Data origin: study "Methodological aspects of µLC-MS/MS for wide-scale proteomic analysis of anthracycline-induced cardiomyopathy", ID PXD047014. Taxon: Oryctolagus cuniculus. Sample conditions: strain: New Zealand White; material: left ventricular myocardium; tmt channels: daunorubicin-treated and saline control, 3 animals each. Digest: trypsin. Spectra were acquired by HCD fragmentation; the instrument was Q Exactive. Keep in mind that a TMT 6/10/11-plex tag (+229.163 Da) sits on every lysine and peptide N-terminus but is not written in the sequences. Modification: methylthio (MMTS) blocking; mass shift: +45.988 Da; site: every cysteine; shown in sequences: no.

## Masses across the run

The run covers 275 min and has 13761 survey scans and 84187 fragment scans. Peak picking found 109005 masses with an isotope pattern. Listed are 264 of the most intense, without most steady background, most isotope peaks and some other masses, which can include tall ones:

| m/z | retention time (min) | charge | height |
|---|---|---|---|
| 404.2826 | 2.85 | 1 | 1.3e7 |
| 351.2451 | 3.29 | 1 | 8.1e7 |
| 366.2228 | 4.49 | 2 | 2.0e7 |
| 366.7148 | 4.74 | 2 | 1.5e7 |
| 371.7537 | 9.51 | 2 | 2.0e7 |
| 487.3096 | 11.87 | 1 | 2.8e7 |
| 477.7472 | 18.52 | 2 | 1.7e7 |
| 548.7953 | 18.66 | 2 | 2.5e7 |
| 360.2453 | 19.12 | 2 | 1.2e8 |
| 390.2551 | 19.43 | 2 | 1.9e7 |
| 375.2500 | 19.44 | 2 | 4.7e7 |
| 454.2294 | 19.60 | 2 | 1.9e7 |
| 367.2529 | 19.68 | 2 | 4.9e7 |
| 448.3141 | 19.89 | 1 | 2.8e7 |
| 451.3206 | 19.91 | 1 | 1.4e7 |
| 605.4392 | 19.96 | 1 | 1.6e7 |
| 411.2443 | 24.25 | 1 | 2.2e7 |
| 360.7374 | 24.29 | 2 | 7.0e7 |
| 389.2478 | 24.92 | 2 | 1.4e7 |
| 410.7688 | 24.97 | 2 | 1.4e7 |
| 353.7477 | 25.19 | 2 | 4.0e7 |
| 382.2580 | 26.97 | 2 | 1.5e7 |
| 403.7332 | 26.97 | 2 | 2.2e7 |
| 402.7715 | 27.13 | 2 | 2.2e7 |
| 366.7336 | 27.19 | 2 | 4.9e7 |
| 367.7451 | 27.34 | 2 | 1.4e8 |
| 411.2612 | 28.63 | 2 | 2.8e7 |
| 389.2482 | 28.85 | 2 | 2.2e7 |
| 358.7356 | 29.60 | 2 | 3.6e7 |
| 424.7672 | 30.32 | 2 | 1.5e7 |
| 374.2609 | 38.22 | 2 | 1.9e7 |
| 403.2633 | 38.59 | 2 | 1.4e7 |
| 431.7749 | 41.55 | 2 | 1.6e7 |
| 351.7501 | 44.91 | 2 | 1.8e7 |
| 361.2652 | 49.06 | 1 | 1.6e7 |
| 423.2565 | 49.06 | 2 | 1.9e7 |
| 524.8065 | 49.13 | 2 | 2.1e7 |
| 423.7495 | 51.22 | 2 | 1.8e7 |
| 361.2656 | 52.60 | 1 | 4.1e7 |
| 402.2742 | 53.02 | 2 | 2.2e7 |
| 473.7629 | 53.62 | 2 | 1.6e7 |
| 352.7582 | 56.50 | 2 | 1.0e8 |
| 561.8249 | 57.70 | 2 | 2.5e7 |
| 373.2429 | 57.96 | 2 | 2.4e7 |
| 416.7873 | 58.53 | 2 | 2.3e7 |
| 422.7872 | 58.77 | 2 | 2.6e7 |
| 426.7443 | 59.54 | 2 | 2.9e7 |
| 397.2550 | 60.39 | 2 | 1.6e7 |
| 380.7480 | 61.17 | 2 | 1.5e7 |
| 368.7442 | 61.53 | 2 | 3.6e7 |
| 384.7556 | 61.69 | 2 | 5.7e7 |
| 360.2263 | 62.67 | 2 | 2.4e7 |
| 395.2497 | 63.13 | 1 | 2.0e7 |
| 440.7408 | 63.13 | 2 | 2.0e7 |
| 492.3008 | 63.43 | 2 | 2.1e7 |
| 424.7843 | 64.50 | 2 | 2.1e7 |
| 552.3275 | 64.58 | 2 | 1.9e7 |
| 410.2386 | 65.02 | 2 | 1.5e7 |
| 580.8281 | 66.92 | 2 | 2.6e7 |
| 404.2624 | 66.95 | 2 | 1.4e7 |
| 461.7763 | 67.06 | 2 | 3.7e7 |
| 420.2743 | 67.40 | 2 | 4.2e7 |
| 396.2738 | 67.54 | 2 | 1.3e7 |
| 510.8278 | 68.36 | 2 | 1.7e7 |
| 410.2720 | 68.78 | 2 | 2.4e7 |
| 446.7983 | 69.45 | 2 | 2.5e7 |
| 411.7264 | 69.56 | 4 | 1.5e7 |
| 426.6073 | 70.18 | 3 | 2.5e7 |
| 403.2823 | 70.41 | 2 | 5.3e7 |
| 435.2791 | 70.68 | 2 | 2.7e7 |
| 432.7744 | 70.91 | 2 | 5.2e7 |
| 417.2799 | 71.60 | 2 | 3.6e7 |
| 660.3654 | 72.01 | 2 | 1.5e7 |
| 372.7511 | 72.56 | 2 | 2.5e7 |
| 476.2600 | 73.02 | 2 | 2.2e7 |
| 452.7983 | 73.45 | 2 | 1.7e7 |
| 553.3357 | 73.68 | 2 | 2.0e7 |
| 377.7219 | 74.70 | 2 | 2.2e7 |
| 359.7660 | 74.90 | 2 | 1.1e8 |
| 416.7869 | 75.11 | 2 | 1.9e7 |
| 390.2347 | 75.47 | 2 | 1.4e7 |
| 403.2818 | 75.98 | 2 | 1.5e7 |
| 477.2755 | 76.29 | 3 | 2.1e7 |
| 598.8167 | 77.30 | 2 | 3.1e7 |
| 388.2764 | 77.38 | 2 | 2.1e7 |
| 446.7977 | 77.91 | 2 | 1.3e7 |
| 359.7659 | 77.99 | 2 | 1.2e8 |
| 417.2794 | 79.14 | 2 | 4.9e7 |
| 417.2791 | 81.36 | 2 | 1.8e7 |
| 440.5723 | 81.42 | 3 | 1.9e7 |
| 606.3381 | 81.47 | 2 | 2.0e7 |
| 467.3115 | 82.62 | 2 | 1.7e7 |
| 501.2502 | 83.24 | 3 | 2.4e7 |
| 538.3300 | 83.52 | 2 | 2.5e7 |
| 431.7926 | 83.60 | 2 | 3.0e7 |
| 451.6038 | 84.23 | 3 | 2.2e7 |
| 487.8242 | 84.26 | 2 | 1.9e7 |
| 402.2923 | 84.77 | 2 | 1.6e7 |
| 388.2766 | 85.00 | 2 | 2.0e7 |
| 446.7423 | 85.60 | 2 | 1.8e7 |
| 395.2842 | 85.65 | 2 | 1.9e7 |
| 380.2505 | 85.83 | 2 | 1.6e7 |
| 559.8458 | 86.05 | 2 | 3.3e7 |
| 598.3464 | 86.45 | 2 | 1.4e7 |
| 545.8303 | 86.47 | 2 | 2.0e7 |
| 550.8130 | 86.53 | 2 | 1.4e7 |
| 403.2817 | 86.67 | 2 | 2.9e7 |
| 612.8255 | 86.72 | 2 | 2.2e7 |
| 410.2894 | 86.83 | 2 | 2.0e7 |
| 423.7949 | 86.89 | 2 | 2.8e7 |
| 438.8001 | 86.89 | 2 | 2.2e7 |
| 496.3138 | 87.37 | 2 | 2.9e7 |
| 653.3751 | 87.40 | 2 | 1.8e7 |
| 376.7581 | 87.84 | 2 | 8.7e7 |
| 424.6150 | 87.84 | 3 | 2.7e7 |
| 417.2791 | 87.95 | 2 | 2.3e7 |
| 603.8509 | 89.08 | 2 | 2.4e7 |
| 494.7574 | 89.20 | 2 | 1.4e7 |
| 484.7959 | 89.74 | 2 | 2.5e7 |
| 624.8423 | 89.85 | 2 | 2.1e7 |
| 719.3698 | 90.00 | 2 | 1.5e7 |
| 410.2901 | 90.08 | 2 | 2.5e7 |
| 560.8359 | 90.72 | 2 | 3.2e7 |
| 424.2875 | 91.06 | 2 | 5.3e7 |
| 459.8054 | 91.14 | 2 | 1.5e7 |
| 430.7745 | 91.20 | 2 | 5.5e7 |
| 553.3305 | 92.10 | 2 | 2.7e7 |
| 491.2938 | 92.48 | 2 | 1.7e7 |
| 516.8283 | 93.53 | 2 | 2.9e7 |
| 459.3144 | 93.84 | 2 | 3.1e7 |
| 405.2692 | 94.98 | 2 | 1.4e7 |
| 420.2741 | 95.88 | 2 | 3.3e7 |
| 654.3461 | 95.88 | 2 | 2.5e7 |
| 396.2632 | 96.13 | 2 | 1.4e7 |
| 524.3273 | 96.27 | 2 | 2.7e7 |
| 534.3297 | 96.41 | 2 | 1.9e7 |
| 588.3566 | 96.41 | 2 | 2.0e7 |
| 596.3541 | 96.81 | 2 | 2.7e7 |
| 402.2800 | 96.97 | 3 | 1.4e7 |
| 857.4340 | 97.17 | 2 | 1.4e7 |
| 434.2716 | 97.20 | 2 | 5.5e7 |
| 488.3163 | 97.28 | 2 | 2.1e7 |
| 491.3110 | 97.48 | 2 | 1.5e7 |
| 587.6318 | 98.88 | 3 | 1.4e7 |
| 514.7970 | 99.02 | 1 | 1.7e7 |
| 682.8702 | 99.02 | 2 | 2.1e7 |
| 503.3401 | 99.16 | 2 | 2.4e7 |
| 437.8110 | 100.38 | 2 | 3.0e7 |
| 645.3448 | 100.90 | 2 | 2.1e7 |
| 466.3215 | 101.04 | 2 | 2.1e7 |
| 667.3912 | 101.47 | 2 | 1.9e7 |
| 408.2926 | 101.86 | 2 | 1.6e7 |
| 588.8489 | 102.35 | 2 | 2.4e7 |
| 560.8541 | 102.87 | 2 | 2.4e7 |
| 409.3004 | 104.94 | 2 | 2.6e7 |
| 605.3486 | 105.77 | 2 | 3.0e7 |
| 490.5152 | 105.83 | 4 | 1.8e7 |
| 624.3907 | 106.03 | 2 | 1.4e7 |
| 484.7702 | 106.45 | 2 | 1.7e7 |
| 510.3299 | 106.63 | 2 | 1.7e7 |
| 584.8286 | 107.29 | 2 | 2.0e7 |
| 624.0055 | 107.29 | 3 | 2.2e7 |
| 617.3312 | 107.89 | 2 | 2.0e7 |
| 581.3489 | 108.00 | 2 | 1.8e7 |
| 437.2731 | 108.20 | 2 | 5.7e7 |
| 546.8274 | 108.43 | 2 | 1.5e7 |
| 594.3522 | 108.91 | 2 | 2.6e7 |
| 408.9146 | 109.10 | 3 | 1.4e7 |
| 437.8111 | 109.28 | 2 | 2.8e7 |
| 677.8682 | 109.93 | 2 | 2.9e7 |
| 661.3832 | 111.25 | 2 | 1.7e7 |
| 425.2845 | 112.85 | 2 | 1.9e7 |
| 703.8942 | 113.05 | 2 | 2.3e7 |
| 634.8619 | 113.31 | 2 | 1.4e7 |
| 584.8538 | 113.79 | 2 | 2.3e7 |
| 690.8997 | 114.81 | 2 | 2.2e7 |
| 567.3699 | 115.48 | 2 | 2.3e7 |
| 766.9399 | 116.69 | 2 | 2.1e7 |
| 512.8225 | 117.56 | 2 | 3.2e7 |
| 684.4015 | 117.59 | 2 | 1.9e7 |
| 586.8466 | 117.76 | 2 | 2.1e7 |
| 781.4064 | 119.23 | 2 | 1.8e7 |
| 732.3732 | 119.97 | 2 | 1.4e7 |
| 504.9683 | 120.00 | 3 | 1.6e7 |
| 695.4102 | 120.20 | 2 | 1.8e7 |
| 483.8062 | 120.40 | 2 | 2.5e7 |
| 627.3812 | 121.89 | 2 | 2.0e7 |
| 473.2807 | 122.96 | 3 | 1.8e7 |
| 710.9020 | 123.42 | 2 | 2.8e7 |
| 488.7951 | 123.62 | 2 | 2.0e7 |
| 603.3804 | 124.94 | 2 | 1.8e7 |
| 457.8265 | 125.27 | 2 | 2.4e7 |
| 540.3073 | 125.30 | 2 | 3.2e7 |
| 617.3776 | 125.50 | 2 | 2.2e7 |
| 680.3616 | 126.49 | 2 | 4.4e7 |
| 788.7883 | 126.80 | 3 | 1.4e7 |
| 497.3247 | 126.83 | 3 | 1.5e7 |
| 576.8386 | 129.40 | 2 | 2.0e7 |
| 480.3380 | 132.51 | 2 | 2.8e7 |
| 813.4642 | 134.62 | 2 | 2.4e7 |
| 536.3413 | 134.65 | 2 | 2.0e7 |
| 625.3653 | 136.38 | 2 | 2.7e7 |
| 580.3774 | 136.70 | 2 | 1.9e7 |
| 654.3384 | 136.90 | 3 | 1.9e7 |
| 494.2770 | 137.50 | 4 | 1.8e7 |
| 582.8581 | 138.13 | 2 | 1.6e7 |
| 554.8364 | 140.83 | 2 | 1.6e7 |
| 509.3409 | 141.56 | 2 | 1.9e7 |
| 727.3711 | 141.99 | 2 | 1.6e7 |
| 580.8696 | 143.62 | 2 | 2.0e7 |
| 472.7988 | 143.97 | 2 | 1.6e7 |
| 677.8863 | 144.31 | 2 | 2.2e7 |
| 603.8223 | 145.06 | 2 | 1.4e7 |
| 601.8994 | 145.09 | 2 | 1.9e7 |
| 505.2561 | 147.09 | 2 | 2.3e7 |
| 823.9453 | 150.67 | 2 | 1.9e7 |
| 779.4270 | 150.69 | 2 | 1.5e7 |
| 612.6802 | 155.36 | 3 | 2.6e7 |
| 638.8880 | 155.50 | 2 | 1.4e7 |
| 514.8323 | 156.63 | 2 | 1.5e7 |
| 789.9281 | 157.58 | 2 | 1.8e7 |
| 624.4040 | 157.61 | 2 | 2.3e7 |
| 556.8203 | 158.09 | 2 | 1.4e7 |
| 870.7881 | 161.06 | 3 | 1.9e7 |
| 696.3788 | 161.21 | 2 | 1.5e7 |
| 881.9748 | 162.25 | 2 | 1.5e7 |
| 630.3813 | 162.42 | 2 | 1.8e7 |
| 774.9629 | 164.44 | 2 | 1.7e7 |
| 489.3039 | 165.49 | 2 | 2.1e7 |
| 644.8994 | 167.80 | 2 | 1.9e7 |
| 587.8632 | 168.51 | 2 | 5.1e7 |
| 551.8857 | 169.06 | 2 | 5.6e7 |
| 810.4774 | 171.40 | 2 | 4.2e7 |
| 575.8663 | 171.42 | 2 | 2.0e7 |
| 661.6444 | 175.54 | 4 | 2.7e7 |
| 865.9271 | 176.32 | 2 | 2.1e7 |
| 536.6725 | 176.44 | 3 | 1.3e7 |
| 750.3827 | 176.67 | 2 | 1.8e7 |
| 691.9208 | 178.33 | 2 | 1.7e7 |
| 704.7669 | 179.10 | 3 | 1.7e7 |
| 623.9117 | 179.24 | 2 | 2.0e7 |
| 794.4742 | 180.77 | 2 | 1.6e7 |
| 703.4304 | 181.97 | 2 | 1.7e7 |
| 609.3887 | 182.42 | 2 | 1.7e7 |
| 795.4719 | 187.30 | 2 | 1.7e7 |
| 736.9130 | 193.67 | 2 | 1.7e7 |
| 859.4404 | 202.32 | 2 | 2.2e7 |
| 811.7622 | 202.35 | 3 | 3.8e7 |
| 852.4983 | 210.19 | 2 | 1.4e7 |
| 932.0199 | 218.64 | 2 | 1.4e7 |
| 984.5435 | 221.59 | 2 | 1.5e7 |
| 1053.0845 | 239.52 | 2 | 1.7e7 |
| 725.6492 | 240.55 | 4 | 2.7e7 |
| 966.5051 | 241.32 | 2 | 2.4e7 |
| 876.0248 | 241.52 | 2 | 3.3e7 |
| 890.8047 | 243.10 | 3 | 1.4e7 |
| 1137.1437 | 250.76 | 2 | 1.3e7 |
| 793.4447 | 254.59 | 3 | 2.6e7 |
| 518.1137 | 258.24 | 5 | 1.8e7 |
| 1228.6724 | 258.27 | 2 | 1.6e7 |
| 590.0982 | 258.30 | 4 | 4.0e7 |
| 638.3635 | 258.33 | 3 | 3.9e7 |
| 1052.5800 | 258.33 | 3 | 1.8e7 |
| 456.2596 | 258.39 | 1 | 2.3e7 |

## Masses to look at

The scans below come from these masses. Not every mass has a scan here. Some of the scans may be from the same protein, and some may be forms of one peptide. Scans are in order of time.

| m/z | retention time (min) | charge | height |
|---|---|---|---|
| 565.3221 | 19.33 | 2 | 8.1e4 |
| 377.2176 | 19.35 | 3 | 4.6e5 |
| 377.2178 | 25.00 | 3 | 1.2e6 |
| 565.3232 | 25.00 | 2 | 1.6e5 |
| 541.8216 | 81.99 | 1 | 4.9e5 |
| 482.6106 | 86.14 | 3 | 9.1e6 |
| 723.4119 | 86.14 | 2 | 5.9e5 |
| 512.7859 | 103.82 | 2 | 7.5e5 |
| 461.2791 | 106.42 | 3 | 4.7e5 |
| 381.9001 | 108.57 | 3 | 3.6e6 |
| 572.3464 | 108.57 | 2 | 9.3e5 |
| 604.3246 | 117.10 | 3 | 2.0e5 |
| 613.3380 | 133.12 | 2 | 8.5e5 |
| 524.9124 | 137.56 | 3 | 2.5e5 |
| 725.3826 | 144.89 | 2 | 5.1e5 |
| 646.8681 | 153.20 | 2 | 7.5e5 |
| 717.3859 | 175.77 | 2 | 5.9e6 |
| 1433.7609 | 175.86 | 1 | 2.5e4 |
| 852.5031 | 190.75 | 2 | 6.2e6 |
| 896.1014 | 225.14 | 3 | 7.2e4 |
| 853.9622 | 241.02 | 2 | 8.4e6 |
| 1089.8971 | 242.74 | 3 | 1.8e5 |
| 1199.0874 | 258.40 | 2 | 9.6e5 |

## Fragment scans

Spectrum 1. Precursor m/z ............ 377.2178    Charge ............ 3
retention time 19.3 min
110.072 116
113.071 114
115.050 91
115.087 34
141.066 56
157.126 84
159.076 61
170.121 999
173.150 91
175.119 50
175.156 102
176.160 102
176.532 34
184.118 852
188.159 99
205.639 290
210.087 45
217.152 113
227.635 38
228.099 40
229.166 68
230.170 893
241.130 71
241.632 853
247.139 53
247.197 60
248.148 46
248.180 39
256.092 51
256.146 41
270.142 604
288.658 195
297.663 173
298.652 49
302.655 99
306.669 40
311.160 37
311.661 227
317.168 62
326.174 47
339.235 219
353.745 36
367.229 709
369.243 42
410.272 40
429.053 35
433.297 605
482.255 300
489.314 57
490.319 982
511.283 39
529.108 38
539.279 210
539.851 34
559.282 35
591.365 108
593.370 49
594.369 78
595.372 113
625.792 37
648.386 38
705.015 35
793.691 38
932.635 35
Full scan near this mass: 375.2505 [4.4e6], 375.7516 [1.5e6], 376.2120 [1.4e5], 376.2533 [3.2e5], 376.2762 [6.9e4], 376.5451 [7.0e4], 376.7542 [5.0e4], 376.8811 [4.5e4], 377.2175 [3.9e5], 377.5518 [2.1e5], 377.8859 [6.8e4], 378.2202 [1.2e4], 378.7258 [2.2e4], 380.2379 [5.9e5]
Ranking:
* HDGTGGK [high, 95%]
Source protein: Peptidyl-prolyl cis-trans isomerase (PPIF, G1T338) (or a close relative)
Peaks accounted for:
490.319	y3
230.170	tag ion
241.632	b2 2+
184.118	b1 2+
367.229	b1
433.297	y2
270.142	b3 2+
482.255	b2
311.661	b4-H2O 2+
339.235	a1
539.279	b3
110.072	imm H
217.152	y2 2+
591.365	y4
115.050	GG internal
159.076	GT internal
141.066	GT-H2O internal
511.283	a3
648.386	y5

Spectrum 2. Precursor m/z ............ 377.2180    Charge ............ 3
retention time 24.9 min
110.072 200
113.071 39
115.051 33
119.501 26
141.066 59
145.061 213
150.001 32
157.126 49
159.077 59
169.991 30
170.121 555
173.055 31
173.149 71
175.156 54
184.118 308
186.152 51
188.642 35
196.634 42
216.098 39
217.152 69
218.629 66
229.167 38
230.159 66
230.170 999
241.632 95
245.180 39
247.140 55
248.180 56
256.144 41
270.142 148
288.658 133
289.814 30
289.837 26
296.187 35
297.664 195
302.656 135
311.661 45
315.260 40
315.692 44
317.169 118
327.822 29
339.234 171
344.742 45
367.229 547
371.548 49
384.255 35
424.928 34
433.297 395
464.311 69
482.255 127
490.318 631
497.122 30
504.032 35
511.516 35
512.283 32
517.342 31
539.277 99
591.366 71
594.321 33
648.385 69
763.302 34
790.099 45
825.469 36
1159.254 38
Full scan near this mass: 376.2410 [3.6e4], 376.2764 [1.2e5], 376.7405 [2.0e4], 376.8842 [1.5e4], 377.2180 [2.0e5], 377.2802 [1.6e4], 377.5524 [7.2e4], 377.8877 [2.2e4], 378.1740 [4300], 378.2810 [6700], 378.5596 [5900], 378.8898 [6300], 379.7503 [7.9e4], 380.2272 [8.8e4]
The same precursor as scan 1, but 6 min later. The peaks in common include that scan's b2 2+, b3, b3 2+, y2, y2 2+, y3, y4 and y5.
Ranking:
* HDGTGGK [very high, 99%]
Source protein: Peptidyl-prolyl cis-trans isomerase (PPIF, G1T338) (or a close relative)
Peaks accounted for:
230.170	tag ion
490.318	y3
367.229	b1
433.297	y2
184.118	b1 2+
145.061	DG-CO internal
110.072	imm H
339.234	a1
270.142	b3 2+
482.255	b2
539.277	b3
241.632	b2 2+
591.366	y4
217.152	y2 2+
648.385	y5
159.077	GT internal
141.066	GT-H2O internal
311.661	b4-H2O 2+
315.692	y5-H2O 2+
216.098	GTG internal
188.642	y1 2+
296.187	y4 2+
115.051	GG internal
173.055	DG internal

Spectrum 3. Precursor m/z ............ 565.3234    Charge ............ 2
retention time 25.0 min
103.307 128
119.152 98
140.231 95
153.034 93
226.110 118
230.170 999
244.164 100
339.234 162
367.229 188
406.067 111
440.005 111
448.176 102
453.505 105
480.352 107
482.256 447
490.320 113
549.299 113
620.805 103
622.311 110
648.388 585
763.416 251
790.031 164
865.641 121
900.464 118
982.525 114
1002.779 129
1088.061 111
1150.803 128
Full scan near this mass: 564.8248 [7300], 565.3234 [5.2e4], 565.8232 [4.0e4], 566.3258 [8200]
The same neutral mass as scan 2, at another charge and at about the same time. Shared peaks include that scan's b1, b2, y3 and y5.
Ranking:
* HDGTGGK [moderate, 80%]
Source protein: Peptidyl-prolyl cis-trans isomerase (PPIF, G1T338) (or a close relative), if the peptide is right
Peaks accounted for:
230.170	tag ion
648.388	y5
482.256	b2
763.416	y6
367.229	b1
339.234	a1
490.320	y3
622.311	b4-H2O

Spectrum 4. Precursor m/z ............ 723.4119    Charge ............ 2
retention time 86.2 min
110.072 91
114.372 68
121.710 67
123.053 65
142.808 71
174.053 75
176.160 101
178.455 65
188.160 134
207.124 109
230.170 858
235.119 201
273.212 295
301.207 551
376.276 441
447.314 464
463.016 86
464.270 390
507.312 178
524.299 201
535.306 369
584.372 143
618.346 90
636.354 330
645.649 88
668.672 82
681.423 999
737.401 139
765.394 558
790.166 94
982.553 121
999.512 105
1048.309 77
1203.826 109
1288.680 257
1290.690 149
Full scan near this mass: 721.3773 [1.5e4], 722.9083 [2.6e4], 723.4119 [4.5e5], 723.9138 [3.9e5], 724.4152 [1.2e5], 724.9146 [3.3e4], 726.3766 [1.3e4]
Ranking:
* AYATEPHAK [very high, 99%]
Source protein: Troponin I, cardiac muscle (TNNI3, P02646)
Peaks accounted for:
681.423	y4
230.170	tag ion
765.394	b5
301.207	b1
447.314	y2
376.276	y1
464.270	b2
535.306	b3
636.354	b4
273.212	a1
235.119	PH internal
507.312	a3
584.372	y3
737.401	a5
982.553	y7
207.124	PH-CO internal
999.512	b7
110.072	imm H
618.346	b4-H2O

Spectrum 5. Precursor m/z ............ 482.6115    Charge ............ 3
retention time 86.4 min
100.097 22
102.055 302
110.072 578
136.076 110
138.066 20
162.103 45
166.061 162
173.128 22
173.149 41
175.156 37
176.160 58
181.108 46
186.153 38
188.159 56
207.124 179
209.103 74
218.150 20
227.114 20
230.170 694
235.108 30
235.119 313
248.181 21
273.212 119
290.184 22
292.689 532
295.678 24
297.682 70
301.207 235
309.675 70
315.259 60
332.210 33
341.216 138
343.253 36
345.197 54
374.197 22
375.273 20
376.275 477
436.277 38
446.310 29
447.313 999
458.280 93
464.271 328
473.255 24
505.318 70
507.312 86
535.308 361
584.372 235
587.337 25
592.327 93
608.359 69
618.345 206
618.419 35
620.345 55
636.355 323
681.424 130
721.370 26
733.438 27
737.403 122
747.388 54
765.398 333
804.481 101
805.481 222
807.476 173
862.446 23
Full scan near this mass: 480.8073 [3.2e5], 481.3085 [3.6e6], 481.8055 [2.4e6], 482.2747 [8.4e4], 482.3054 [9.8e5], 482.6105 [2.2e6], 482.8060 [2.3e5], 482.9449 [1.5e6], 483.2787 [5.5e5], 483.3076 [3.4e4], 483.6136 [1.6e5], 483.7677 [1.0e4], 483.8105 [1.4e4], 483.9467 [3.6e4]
Same neutral mass as scan 4, in a different charge state and at about the same time. Shared peaks include that scan's b2, b3, b4, b5, y1, y2, y3 and y4.
Ranking:
* AYATEPHAK [very high, 99%]
Source protein: Troponin I, cardiac muscle (TNNI3, P02646)
Peaks accounted for:
447.313	y2
230.170	tag ion
110.072	imm H
292.689	y3 2+
376.275	y1
535.308	b3
765.398	b5
464.271	b2
636.355	b4
235.119	PH internal
102.055	imm E
584.372	y3
301.207	b1
618.345	b4-H2O
207.124	PH-CO internal
341.216	y4 2+
681.424	y4
737.403	a5
273.212	a1
136.076	imm Y
507.312	a3
209.103	HA internal
608.359	a4
747.388	b5-H2O
181.108	HA-CO internal
436.277	a2
235.108	YA internal
862.446	b6

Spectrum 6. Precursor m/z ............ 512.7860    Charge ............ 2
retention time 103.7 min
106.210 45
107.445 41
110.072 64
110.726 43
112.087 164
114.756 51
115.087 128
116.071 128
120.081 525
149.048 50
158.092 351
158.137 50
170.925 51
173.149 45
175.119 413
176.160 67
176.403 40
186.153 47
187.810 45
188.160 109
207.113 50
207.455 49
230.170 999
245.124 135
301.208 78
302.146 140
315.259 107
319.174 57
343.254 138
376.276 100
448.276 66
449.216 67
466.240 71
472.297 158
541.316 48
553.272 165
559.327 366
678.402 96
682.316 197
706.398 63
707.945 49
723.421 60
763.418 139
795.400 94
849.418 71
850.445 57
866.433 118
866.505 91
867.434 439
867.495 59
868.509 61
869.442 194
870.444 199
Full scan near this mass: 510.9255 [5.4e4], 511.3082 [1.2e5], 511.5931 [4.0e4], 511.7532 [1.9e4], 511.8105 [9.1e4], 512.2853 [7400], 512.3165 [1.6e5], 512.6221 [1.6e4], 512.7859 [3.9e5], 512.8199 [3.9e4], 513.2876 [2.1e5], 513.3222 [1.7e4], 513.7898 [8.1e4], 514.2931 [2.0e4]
Ranking:
* IESFGSR [high, 95%]
Source protein: Peptidyl-prolyl cis-trans isomerase (PPIF, G1T338)
Peaks accounted for:
230.170	tag ion
120.081	imm F
175.119	y1
559.327	b3
158.092	y1-NH3
682.316	y6
553.272	y5
112.087	imm R-NH3
472.297	b2
302.146	y3-NH3
763.418	b5
343.254	b1
245.124	y2-NH3
315.259	a1
678.402	a4
466.240	y4
449.216	y4-NH3
706.398	b4
850.445	b6
319.174	y3
541.316	b3-H2O

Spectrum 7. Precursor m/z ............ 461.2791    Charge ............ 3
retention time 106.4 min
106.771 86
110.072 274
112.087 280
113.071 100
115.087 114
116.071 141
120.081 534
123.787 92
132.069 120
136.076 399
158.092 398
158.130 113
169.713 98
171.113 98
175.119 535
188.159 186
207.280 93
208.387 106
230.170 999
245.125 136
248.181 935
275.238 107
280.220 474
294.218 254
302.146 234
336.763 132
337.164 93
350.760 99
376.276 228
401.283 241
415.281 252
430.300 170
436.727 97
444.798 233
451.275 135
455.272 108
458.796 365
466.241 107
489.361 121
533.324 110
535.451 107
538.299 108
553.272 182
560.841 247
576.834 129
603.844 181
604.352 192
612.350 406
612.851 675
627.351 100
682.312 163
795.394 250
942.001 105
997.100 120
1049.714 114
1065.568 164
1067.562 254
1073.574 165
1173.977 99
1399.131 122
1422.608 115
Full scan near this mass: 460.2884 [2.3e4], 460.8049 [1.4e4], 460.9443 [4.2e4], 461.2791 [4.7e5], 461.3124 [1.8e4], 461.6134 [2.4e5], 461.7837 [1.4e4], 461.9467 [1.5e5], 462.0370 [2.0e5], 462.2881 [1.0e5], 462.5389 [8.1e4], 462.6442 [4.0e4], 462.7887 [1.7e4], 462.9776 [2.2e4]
Relative to scan 6, the neutral mass is about 357.26 Da heavier. Recurring here: scan 6's y1, y4, y5 and y6.
Ranking:
* KIESFGSR [very high, 99%]
Source protein: Peptidyl-prolyl cis-trans isomerase (PPIF, G1T338)
Peaks accounted for:
230.170	tag ion
175.119	y1
120.081	imm F
158.092	y1-NH3
458.796	b4 2+
112.087	imm R-NH3
294.218	b1 2+
415.281	b3 2+
795.394	y7
560.841	b6 2+
302.146	y3-NH3
604.352	b7 2+
553.272	y5
682.312	y6
245.125	y2-NH3
455.272	precursor-H2O 3+
466.241	y4
350.760	b2 2+

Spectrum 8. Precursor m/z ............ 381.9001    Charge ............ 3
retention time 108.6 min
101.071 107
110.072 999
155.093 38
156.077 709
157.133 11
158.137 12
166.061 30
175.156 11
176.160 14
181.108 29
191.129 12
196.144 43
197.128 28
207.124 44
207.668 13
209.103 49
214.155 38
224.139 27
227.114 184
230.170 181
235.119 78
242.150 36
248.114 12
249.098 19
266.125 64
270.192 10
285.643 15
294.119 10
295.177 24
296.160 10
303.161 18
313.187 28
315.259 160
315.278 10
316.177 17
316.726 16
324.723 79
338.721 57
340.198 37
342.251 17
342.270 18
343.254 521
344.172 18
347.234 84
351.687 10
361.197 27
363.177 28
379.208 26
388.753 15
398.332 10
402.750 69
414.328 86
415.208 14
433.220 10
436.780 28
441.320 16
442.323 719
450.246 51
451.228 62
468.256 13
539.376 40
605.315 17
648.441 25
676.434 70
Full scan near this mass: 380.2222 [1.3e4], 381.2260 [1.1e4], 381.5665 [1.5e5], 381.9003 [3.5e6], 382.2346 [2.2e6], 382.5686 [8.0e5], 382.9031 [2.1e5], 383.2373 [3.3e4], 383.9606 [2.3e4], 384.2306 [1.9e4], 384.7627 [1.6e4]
Ranking:
* LVPHQLAH [very high, 99%]
Source protein: Cytochrome c oxidase subunit 5B, mitochondrial (COX5B, G1TCZ0)
Peaks accounted for:
110.072	imm H
442.323	b2
156.077	y1
343.254	b1
227.114	y2
230.170	tag ion
315.259	a1
101.071	imm Q
414.328	a2
235.119	PH internal
676.434	b4
402.750	b5 2+
266.125	HQ internal
451.228	y4-NH3
338.721	b4 2+
450.246	y4-H2O
209.103	y2-H2O
207.124	PH-CO internal
539.376	b3
214.155	QL-CO internal
340.198	y3
242.150	QL internal
363.177	PHQ internal
197.128	VP internal
313.187	QLA internal
379.208	HQL internal
648.441	a4
303.161	y5 2+
605.315	y5
468.256	y4
351.687	y6 2+

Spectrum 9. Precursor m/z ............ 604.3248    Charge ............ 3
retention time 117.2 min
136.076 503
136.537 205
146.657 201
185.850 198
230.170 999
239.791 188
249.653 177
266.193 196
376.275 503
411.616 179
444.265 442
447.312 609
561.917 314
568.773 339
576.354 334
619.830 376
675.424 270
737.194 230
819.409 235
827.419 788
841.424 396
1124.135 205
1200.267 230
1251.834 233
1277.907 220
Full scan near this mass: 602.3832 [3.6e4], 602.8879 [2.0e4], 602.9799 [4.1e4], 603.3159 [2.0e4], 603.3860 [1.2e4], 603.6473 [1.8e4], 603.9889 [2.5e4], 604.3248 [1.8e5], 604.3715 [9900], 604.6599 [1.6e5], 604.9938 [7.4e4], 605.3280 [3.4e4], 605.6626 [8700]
Ranking:
* VDEERYDVEAK [very high, 99%]
Source protein: Troponin I, cardiac muscle (TNNI3, P02646)
Peaks accounted for:
230.170	tag ion
447.312	y2
376.275	y1
136.076	imm Y
444.265	b2
841.424	b5-NH3
619.830	y8 2+
568.773	b7 2+
576.354	y3
675.424	y4

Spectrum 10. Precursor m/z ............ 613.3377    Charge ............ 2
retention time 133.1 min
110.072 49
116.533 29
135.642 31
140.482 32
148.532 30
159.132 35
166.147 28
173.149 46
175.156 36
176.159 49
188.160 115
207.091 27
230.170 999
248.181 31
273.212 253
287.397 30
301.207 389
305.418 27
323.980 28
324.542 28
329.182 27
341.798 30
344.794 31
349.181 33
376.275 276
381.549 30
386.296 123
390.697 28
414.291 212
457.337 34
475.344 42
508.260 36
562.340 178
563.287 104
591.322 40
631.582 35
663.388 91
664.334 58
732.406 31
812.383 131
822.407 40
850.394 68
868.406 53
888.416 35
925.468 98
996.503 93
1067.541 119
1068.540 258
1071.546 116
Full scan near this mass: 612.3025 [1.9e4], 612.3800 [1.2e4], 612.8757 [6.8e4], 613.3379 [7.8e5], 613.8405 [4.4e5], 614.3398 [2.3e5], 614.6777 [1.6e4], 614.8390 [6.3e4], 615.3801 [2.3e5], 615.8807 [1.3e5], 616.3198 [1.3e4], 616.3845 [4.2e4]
Ranking:
* ALCTGEK [high, 95%]
Source protein: Peptidyl-prolyl cis-trans isomerase (PPIF, G1T338)
Peaks accounted for:
230.170	tag ion
301.207	b1
376.275	y1
273.212	a1
414.291	b2
562.340	y3
812.383	y5
386.296	a2
563.287	b3
925.468	y6
663.388	y4
850.394	b6
664.334	b4
822.407	a6

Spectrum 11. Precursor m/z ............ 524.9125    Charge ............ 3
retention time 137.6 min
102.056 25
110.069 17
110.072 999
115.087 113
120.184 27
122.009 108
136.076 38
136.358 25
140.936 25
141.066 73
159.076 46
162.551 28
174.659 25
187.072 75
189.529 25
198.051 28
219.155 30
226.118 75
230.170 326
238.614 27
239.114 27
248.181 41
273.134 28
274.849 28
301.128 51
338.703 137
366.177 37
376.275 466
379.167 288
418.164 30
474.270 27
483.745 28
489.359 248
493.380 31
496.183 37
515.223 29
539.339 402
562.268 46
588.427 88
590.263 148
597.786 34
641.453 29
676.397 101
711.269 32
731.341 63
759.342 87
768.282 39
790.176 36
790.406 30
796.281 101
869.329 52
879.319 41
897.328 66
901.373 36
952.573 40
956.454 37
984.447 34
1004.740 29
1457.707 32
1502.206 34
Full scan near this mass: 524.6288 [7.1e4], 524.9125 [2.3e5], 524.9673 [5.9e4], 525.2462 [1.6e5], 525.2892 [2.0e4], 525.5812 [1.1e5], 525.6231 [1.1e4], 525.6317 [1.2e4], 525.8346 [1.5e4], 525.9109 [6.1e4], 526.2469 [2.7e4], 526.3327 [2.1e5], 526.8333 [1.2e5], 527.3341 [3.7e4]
Ranking:
* CPNCGTHYK [very high, 99%]
Source protein: Cytochrome c oxidase subunit 5B, mitochondrial (COX5B, G1TCZ0)
Peaks accounted for:
110.072	imm H
376.275	y1
539.339	y2
230.170	tag ion
379.167	b1
590.263	b3
338.703	y3 2+
676.397	y3
796.281	b5
141.066	GT-H2O internal
897.328	b6
869.329	a6
301.128	HY internal
159.076	GT internal
562.268	a3
879.319	b6-H2O
768.282	a5
136.076	imm Y
597.786	y8 2+
273.134	HY-CO internal
239.114	TH internal

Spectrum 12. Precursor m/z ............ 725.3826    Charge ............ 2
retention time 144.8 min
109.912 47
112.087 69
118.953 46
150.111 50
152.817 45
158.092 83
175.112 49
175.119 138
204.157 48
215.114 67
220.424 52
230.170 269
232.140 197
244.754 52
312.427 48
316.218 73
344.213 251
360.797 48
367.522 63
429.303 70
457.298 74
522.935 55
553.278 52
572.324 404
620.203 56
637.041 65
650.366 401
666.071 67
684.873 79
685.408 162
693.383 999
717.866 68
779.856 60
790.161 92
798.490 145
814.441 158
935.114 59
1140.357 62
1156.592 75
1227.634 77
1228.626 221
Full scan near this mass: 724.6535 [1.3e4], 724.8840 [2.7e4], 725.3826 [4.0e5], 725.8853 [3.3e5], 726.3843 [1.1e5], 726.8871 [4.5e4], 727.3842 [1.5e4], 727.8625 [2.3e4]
Ranking:
* NIDLLSGM[Oxidation]EGR [very high, 99%]
Source protein: Troponin I, cardiac muscle (TNNI3, P02646)
Peaks accounted for:
693.383	precursor-CH4SO 2+
572.324	b3
230.170	tag ion
344.213	b1
232.140	y2
685.408	b4
814.441	y8-CH4SO
798.490	b5
175.119	y1
158.092	y1-NH3
457.298	b2
316.218	a1
429.303	a2
112.087	imm R-NH3
215.114	y2-NH3

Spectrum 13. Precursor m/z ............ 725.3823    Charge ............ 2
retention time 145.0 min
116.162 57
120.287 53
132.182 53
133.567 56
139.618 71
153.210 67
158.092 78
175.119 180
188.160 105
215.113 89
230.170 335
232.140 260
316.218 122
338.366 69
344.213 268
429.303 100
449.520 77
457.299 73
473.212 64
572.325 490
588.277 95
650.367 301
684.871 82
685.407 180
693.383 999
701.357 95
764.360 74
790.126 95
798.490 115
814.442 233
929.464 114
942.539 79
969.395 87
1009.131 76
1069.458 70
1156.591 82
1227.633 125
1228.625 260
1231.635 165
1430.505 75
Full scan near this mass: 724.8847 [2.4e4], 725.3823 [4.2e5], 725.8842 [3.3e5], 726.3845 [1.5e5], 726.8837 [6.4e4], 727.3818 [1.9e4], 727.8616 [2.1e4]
The same precursor as scan 12 and at about the same time. The peaks in common include that scan's b1, b2, b3, b4, b5, y1 and y2.
Ranking:
* NIDLLSGM[Oxidation]EGR [very high, 99%]
Source protein: Troponin I, cardiac muscle (TNNI3, P02646)
Peaks accounted for:
693.383	precursor-CH4SO 2+
572.325	b3
230.170	tag ion
344.213	b1
232.140	y2
814.442	y8-CH4SO
175.119	y1
685.407	b4
316.218	a1
798.490	b5
929.464	y9-CH4SO
429.303	a2
701.357	y7-CH4SO
588.277	y6-CH4SO
215.113	y2-NH3
942.539	b7
158.092	y1-NH3
457.299	b2

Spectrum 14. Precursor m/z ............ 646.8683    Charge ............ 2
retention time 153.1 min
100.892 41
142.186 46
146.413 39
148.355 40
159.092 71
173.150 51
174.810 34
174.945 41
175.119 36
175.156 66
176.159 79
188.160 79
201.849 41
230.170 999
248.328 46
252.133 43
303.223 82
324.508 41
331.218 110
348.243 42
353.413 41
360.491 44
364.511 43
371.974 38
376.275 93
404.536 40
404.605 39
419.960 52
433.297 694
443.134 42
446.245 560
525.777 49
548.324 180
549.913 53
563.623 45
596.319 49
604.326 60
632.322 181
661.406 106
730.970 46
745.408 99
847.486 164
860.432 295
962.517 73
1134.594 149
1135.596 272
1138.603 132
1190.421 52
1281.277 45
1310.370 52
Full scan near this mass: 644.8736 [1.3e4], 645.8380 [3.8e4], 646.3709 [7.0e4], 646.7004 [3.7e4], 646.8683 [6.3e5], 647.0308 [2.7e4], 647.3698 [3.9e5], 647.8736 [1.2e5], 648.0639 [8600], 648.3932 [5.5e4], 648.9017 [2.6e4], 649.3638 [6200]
Ranking:
* TDWLDGK [very high, 99%]
Source protein: Peptidyl-prolyl cis-trans isomerase (PPIF, G1T338)
Peaks accounted for:
230.170	tag ion
433.297	y2
446.245	b2
860.432	b5
632.322	b3
548.324	y3
847.486	y5
331.218	b1
661.406	y4
745.408	b4
376.275	y1
303.223	a1
962.517	y6
159.092	imm W
604.326	a3

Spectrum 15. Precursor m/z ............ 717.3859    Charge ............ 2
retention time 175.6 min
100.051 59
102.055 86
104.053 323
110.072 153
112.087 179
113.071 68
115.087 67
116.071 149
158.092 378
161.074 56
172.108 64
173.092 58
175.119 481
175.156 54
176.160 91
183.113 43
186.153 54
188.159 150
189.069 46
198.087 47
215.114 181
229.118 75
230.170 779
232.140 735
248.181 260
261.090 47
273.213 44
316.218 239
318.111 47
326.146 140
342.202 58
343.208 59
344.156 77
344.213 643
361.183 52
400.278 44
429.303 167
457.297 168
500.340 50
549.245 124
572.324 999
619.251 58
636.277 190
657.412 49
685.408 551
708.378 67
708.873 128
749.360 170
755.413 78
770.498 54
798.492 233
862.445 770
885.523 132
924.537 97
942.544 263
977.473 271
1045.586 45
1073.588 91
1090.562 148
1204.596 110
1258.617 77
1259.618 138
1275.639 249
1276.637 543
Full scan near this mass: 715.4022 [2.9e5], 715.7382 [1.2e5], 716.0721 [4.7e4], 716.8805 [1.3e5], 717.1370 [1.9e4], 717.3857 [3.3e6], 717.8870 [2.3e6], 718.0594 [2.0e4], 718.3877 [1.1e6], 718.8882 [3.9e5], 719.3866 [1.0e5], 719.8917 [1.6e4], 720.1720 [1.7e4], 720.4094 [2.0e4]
Compared with scan 13, this peptide measures about 15.99 Da lighter. Shared peaks include scan 13's b1, b2, b3, b4, b5, b7, y1 and y2.
Ranking:
* NIDLLSGMEGR [very high, 99%]
Source protein: Troponin I, cardiac muscle (TNNI3, P02646)
Peaks accounted for:
572.324	b3
230.170	tag ion
862.445	y8
232.140	y2
344.213	b1
685.408	b4
175.119	y1
158.092	y1-NH3
104.053	imm M
977.473	y9
942.544	b7
316.218	a1
798.492	b5
636.277	y6
215.114	y2-NH3
112.087	imm R-NH3
749.360	y7
457.297	b2
429.303	a2
1090.562	y10
885.523	b6
708.873	precursor-NH3 2+
549.245	y5
924.537	b7-H2O
1073.588	b8
102.055	imm E
344.156	y3-NH3
229.118	ID internal
708.378	precursor-H2O 2+
342.202	IDL internal
619.251	y6-NH3
161.074	GM-CO internal
770.498	a5
361.183	y3
657.412	a4
318.111	GME internal
261.090	ME internal
189.069	GM internal
1045.586	a8

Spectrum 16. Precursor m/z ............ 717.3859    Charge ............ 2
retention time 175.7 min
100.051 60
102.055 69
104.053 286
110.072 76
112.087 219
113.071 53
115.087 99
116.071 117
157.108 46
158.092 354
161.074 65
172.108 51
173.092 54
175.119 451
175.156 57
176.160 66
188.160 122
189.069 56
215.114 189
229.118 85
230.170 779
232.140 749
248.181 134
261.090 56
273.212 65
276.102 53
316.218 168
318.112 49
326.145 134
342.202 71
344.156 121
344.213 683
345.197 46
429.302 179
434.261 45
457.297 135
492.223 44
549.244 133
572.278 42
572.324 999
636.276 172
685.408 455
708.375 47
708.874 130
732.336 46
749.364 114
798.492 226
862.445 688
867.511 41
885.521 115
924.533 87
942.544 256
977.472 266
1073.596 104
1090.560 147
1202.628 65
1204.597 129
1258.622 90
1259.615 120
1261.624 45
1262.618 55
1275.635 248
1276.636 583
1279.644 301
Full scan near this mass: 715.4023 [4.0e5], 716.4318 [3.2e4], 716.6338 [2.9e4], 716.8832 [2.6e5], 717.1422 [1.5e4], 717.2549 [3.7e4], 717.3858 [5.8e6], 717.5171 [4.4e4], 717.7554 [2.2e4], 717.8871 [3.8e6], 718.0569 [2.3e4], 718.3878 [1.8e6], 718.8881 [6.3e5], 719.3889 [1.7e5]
The same precursor as scan 15 and at about the same time. Shared peaks include that scan's y1, y2, y5, y6, y7, y8, y9 and y10.
Ranking:
* NIDLLSGMEGR [very high, 99%]
Source protein: Troponin I, cardiac muscle (TNNI3, P02646)
Peaks accounted for:
572.324	b3
230.170	tag ion
232.140	y2
862.445	y8
344.213	b1
685.408	b4
175.119	y1
158.092	y1-NH3
104.053	imm M
977.472	y9
942.544	b7
798.492	b5
112.087	imm R-NH3
215.114	y2-NH3
429.302	a2
636.276	y6
316.218	a1
1090.560	y10
457.297	b2
549.244	y5
708.874	precursor-NH3 2+
344.156	y3-NH3
885.521	b6
749.364	y7
1073.596	b8
924.533	b7-H2O
229.118	ID internal
342.202	IDL internal
102.055	imm E
161.074	GM-CO internal
1202.628	b9
189.069	GM internal
261.090	ME internal
276.102	SGM internal
318.112	GME internal
708.375	precursor-H2O 2+
157.108	y1-H2O
732.336	y7-NH3
492.223	y4
867.511	b6-H2O

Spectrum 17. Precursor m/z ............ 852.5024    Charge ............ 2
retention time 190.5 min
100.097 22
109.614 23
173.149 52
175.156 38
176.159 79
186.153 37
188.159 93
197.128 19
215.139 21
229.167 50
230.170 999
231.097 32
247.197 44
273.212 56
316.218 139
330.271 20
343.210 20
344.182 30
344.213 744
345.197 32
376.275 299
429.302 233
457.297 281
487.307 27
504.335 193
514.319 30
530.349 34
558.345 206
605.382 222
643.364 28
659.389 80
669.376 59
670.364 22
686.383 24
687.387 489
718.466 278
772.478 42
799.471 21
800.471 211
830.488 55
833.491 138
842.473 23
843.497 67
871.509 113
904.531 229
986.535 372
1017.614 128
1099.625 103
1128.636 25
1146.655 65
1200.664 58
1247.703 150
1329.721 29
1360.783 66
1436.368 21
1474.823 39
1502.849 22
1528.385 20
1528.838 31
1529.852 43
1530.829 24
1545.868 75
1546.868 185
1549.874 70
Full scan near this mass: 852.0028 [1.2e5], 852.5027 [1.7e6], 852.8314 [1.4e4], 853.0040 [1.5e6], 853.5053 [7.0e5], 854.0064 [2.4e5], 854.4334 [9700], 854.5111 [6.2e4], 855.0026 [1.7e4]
Ranking:
* NITEIADLTQK [very high, 99%]
Source protein: Troponin I, cardiac muscle (TNNI3, P02646)
Peaks accounted for:
230.170	tag ion
344.213	b1
687.387	b4
986.535	b7
376.275	y1
457.297	b2
718.466	y4
429.302	a2
904.531	y6
605.382	y3
800.471	b5
558.345	b3
504.335	y2
1247.703	y9
316.218	a1
833.491	y5
1017.614	y7
871.509	b6
1099.625	b8
659.389	a4
843.497	precursor-H2O 2+
1360.783	y10
1146.655	y8
669.376	b4-H2O
1200.664	b9
772.478	a5
530.349	a3
231.097	TE internal
344.182	ITE internal
487.307	y2-NH3
1128.636	y8-H2O
670.364	b4-NH3
215.139	IT internal
197.128	IT-H2O internal

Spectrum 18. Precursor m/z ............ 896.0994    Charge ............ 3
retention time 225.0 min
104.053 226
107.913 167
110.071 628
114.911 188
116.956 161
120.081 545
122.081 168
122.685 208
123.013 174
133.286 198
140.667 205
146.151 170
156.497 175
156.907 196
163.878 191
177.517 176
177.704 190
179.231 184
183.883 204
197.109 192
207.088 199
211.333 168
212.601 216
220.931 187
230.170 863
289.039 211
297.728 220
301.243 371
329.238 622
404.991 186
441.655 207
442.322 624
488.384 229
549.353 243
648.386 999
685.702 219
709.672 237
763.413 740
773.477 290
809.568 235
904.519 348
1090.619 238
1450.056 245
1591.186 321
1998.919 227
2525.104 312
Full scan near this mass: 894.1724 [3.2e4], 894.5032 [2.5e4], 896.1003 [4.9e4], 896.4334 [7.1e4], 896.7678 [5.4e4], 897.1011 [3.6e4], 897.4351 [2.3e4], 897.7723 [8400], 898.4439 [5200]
Ranking:
* VIPSFMCQAGDFTNHN[Deamidated]GTGGK [moderate, 65%]
Source protein: Peptidyl-prolyl cis-trans isomerase (PPIF, G1T338), if the peptide is right
Peaks accounted for:
648.386	y5
230.170	tag ion
763.413	y6
110.071	imm H
442.322	b2
329.238	b1
120.081	imm F
301.243	a1
904.519	b6
773.477	b5
104.053	imm M

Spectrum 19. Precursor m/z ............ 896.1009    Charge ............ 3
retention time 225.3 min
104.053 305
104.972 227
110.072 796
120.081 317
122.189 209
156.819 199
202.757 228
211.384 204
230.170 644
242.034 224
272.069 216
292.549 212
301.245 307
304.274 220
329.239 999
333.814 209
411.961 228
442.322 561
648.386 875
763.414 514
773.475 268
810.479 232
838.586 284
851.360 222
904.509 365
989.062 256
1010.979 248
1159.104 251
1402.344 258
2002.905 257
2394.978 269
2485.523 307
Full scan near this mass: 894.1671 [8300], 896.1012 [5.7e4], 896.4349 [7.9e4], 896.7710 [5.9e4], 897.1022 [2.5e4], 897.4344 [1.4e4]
Ranking:
* VIPSFMCQAGDFTNHN[Deamidated]GTGGK [moderate, 75%]
Source protein: Peptidyl-prolyl cis-trans isomerase (PPIF, G1T338), if the peptide is right
Peaks accounted for:
329.239	b1
648.386	y5
110.072	imm H
230.170	tag ion
442.322	b2
763.414	y6
904.509	b6
120.081	imm F
301.245	a1
104.053	imm M
773.475	b5

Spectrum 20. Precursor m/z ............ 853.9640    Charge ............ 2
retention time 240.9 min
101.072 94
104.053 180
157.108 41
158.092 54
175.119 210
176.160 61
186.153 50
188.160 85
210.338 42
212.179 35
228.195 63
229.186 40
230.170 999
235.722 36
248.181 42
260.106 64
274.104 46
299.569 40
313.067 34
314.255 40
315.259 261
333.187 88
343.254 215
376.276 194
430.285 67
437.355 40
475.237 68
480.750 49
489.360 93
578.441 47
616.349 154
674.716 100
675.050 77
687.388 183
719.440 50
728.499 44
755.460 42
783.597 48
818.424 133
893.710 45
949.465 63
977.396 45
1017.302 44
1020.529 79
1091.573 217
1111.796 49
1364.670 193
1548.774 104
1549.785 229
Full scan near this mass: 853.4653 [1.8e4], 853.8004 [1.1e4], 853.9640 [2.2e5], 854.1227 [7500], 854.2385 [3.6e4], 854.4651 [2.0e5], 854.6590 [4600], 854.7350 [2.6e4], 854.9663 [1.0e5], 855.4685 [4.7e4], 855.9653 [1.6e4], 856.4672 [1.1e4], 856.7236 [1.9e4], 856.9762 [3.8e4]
Ranking:
* ISADAMMQALLGTR [very high, 99%]
Source protein: Troponin I, cardiac muscle (TNNI3, P02646)
Peaks accounted for:
230.170	tag ion
315.259	a1
1091.573	y10
343.254	b1
175.119	y1
1364.670	y13
687.388	b5
104.053	imm M
616.349	b4
818.424	b6
101.072	imm Q
333.187	y3
1020.529	y9
430.285	b2
949.465	b7
158.092	y1-NH3
274.104	SAD internal
157.108	y1-H2O

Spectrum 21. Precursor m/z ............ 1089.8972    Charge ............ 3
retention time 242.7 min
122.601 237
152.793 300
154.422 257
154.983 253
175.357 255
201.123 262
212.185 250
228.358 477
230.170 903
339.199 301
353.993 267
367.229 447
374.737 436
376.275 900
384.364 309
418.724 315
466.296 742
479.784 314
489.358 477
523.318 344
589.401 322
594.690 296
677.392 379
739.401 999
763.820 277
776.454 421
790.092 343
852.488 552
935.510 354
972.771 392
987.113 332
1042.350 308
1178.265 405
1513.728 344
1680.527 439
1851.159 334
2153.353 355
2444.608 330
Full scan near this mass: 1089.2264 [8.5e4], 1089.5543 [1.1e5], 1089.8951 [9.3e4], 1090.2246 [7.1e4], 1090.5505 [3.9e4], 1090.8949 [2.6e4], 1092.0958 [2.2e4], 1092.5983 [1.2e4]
Ranking:
* HVGPGVLSMANAGPNTN[Deamidated]GSQFFICTIK with an M+2 precursor [low, 55%]
* HVGPGVLSMANAGPN[Deamidated]TNGSQFFICTIK with an M+2 precursor [very low, 15%]
* HVGPGVLSMAN[Deamidated]AGPNTNGSQFFICTIK with an M+2 precursor [very low, 15%]
Source protein: Peptidyl-prolyl cis-trans isomerase (PPIF, G1T338), if the peptide is right
Peaks accounted for (best match):
739.401	y4
230.170	tag ion
376.275	y1
466.296	b2
852.488	y5
489.358	y2
367.229	b1
776.454	b6
677.392	b5
523.318	b3
479.784	b8-H2O 2+
339.199	b5 2+

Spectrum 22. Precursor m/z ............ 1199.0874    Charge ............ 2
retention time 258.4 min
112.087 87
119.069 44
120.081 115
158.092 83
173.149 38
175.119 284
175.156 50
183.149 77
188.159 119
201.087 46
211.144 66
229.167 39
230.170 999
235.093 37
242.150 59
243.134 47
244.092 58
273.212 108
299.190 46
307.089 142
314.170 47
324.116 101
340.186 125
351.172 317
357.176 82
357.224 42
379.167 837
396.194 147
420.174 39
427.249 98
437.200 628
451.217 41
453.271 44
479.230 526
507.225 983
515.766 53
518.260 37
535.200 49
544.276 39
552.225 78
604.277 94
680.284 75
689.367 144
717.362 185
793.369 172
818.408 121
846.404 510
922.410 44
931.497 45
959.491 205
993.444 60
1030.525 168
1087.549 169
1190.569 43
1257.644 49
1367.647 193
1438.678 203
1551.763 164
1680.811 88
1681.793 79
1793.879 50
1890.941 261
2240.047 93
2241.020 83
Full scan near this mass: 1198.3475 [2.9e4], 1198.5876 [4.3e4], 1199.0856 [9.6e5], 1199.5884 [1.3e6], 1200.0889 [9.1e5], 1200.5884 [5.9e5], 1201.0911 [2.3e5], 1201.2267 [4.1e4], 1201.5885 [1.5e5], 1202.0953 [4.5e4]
Ranking:
* CQPLELAGLGFAELQDLCR [very high, 99%]
Source protein: Troponin I, cardiac muscle (TNNI3, P02646)
Peaks accounted for:
230.170	tag ion
507.225	b2
379.167	b1
437.200	y3
479.230	a2
846.404	b5
351.172	a1
175.119	y1
1890.941	y17
959.491	b6
1438.678	y13
1367.647	y12
717.362	b4
793.369	y6
1087.549	b8
1030.525	b7
1551.763	y14
689.367	a4
307.089	y2-NH3
340.186	PLE internal
818.408	a5
120.081	imm F
324.116	y2
604.277	b3
1680.811	y15
112.087	imm R-NH3
158.092	y1-NH3
357.176	LQD internal
552.225	y4
183.149	PL-CO internal
680.284	y5
211.144	PL internal
993.444	y8
242.150	LQ internal
244.092	QD internal
1793.879	y16
535.200	y4-NH3
1257.644	b10
314.170	ELA internal
243.134	LE internal
201.087	AE internal
931.497	a6
453.271	PLEL internal
922.410	y7
1190.569	precursor-NH3 2+
420.174	y3-NH3

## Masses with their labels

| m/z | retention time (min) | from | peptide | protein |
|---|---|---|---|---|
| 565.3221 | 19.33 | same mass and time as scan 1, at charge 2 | HDGTGGK | PPIF (or a close relative) |
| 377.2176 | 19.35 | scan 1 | HDGTGGK | PPIF (or a close relative) |
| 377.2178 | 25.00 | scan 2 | HDGTGGK | PPIF (or a close relative) |
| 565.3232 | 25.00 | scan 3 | HDGTGGK (uncertain) | PPIF (or a close relative), if the peptide is right |
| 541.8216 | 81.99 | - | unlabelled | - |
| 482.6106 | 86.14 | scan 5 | AYATEPHAK | TNNI3 |
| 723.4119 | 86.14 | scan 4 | AYATEPHAK | TNNI3 |
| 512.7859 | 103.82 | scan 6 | IESFGSR | PPIF |
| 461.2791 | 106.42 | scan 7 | KIESFGSR | PPIF |
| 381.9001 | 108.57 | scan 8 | LVPHQLAH | COX5B |
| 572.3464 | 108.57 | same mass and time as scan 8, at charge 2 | LVPHQLAH | COX5B |
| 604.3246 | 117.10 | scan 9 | VDEERYDVEAK | TNNI3 |
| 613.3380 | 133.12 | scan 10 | ALCTGEK | PPIF |
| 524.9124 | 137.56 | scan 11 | CPNCGTHYK | COX5B |
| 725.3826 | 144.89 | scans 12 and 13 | NIDLLSGM[Oxidation]EGR | TNNI3 |
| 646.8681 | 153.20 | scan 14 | TDWLDGK | PPIF |
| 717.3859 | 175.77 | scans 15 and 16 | NIDLLSGMEGR | TNNI3 |
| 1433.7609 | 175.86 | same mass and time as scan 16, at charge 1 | NIDLLSGMEGR | TNNI3 |
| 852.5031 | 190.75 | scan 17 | NITEIADLTQK | TNNI3 |
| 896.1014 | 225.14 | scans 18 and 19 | VIPSFMCQAGDFTNHN[Deamidated]GTGGK (uncertain) | PPIF, if the peptide is right |
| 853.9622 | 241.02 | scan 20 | ISADAMMQALLGTR | TNNI3 |
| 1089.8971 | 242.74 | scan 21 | HVGPGVLSMANAGPNTN[Deamidated]GSQFFICTIK with an M+2 precursor (uncertain) | PPIF, if the peptide is right |
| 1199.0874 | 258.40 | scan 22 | CQPLELAGLGFAELQDLCR | TNNI3 |

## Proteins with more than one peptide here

- Scans 1, 2, 6, 7, 10 and 14: 5 peptides of Peptidyl-prolyl cis-trans isomerase (PPIF, G1T338). These scans cover residues 15-21, 47-53, 96-102 and 118-125 of its 142 residues. 1 of the peptides could also come from a close relative. Scans 3, 18, 19 and 21 may belong here too.
- Scans 4, 5, 9, 12, 13, 15, 16, 17, 20 and 22: 6 peptides of Troponin I, cardiac muscle (TNNI3, P02646). These scans cover residues 28-36, 80-98, 107-117, 121-131, 150-163 and 195-205 of its 211 residues.
- Scans 8 and 11: 2 peptides of Cytochrome c oxidase subunit 5B, mitochondrial (COX5B, G1TCZ0). These scans cover residues 113-129 of its 129 residues.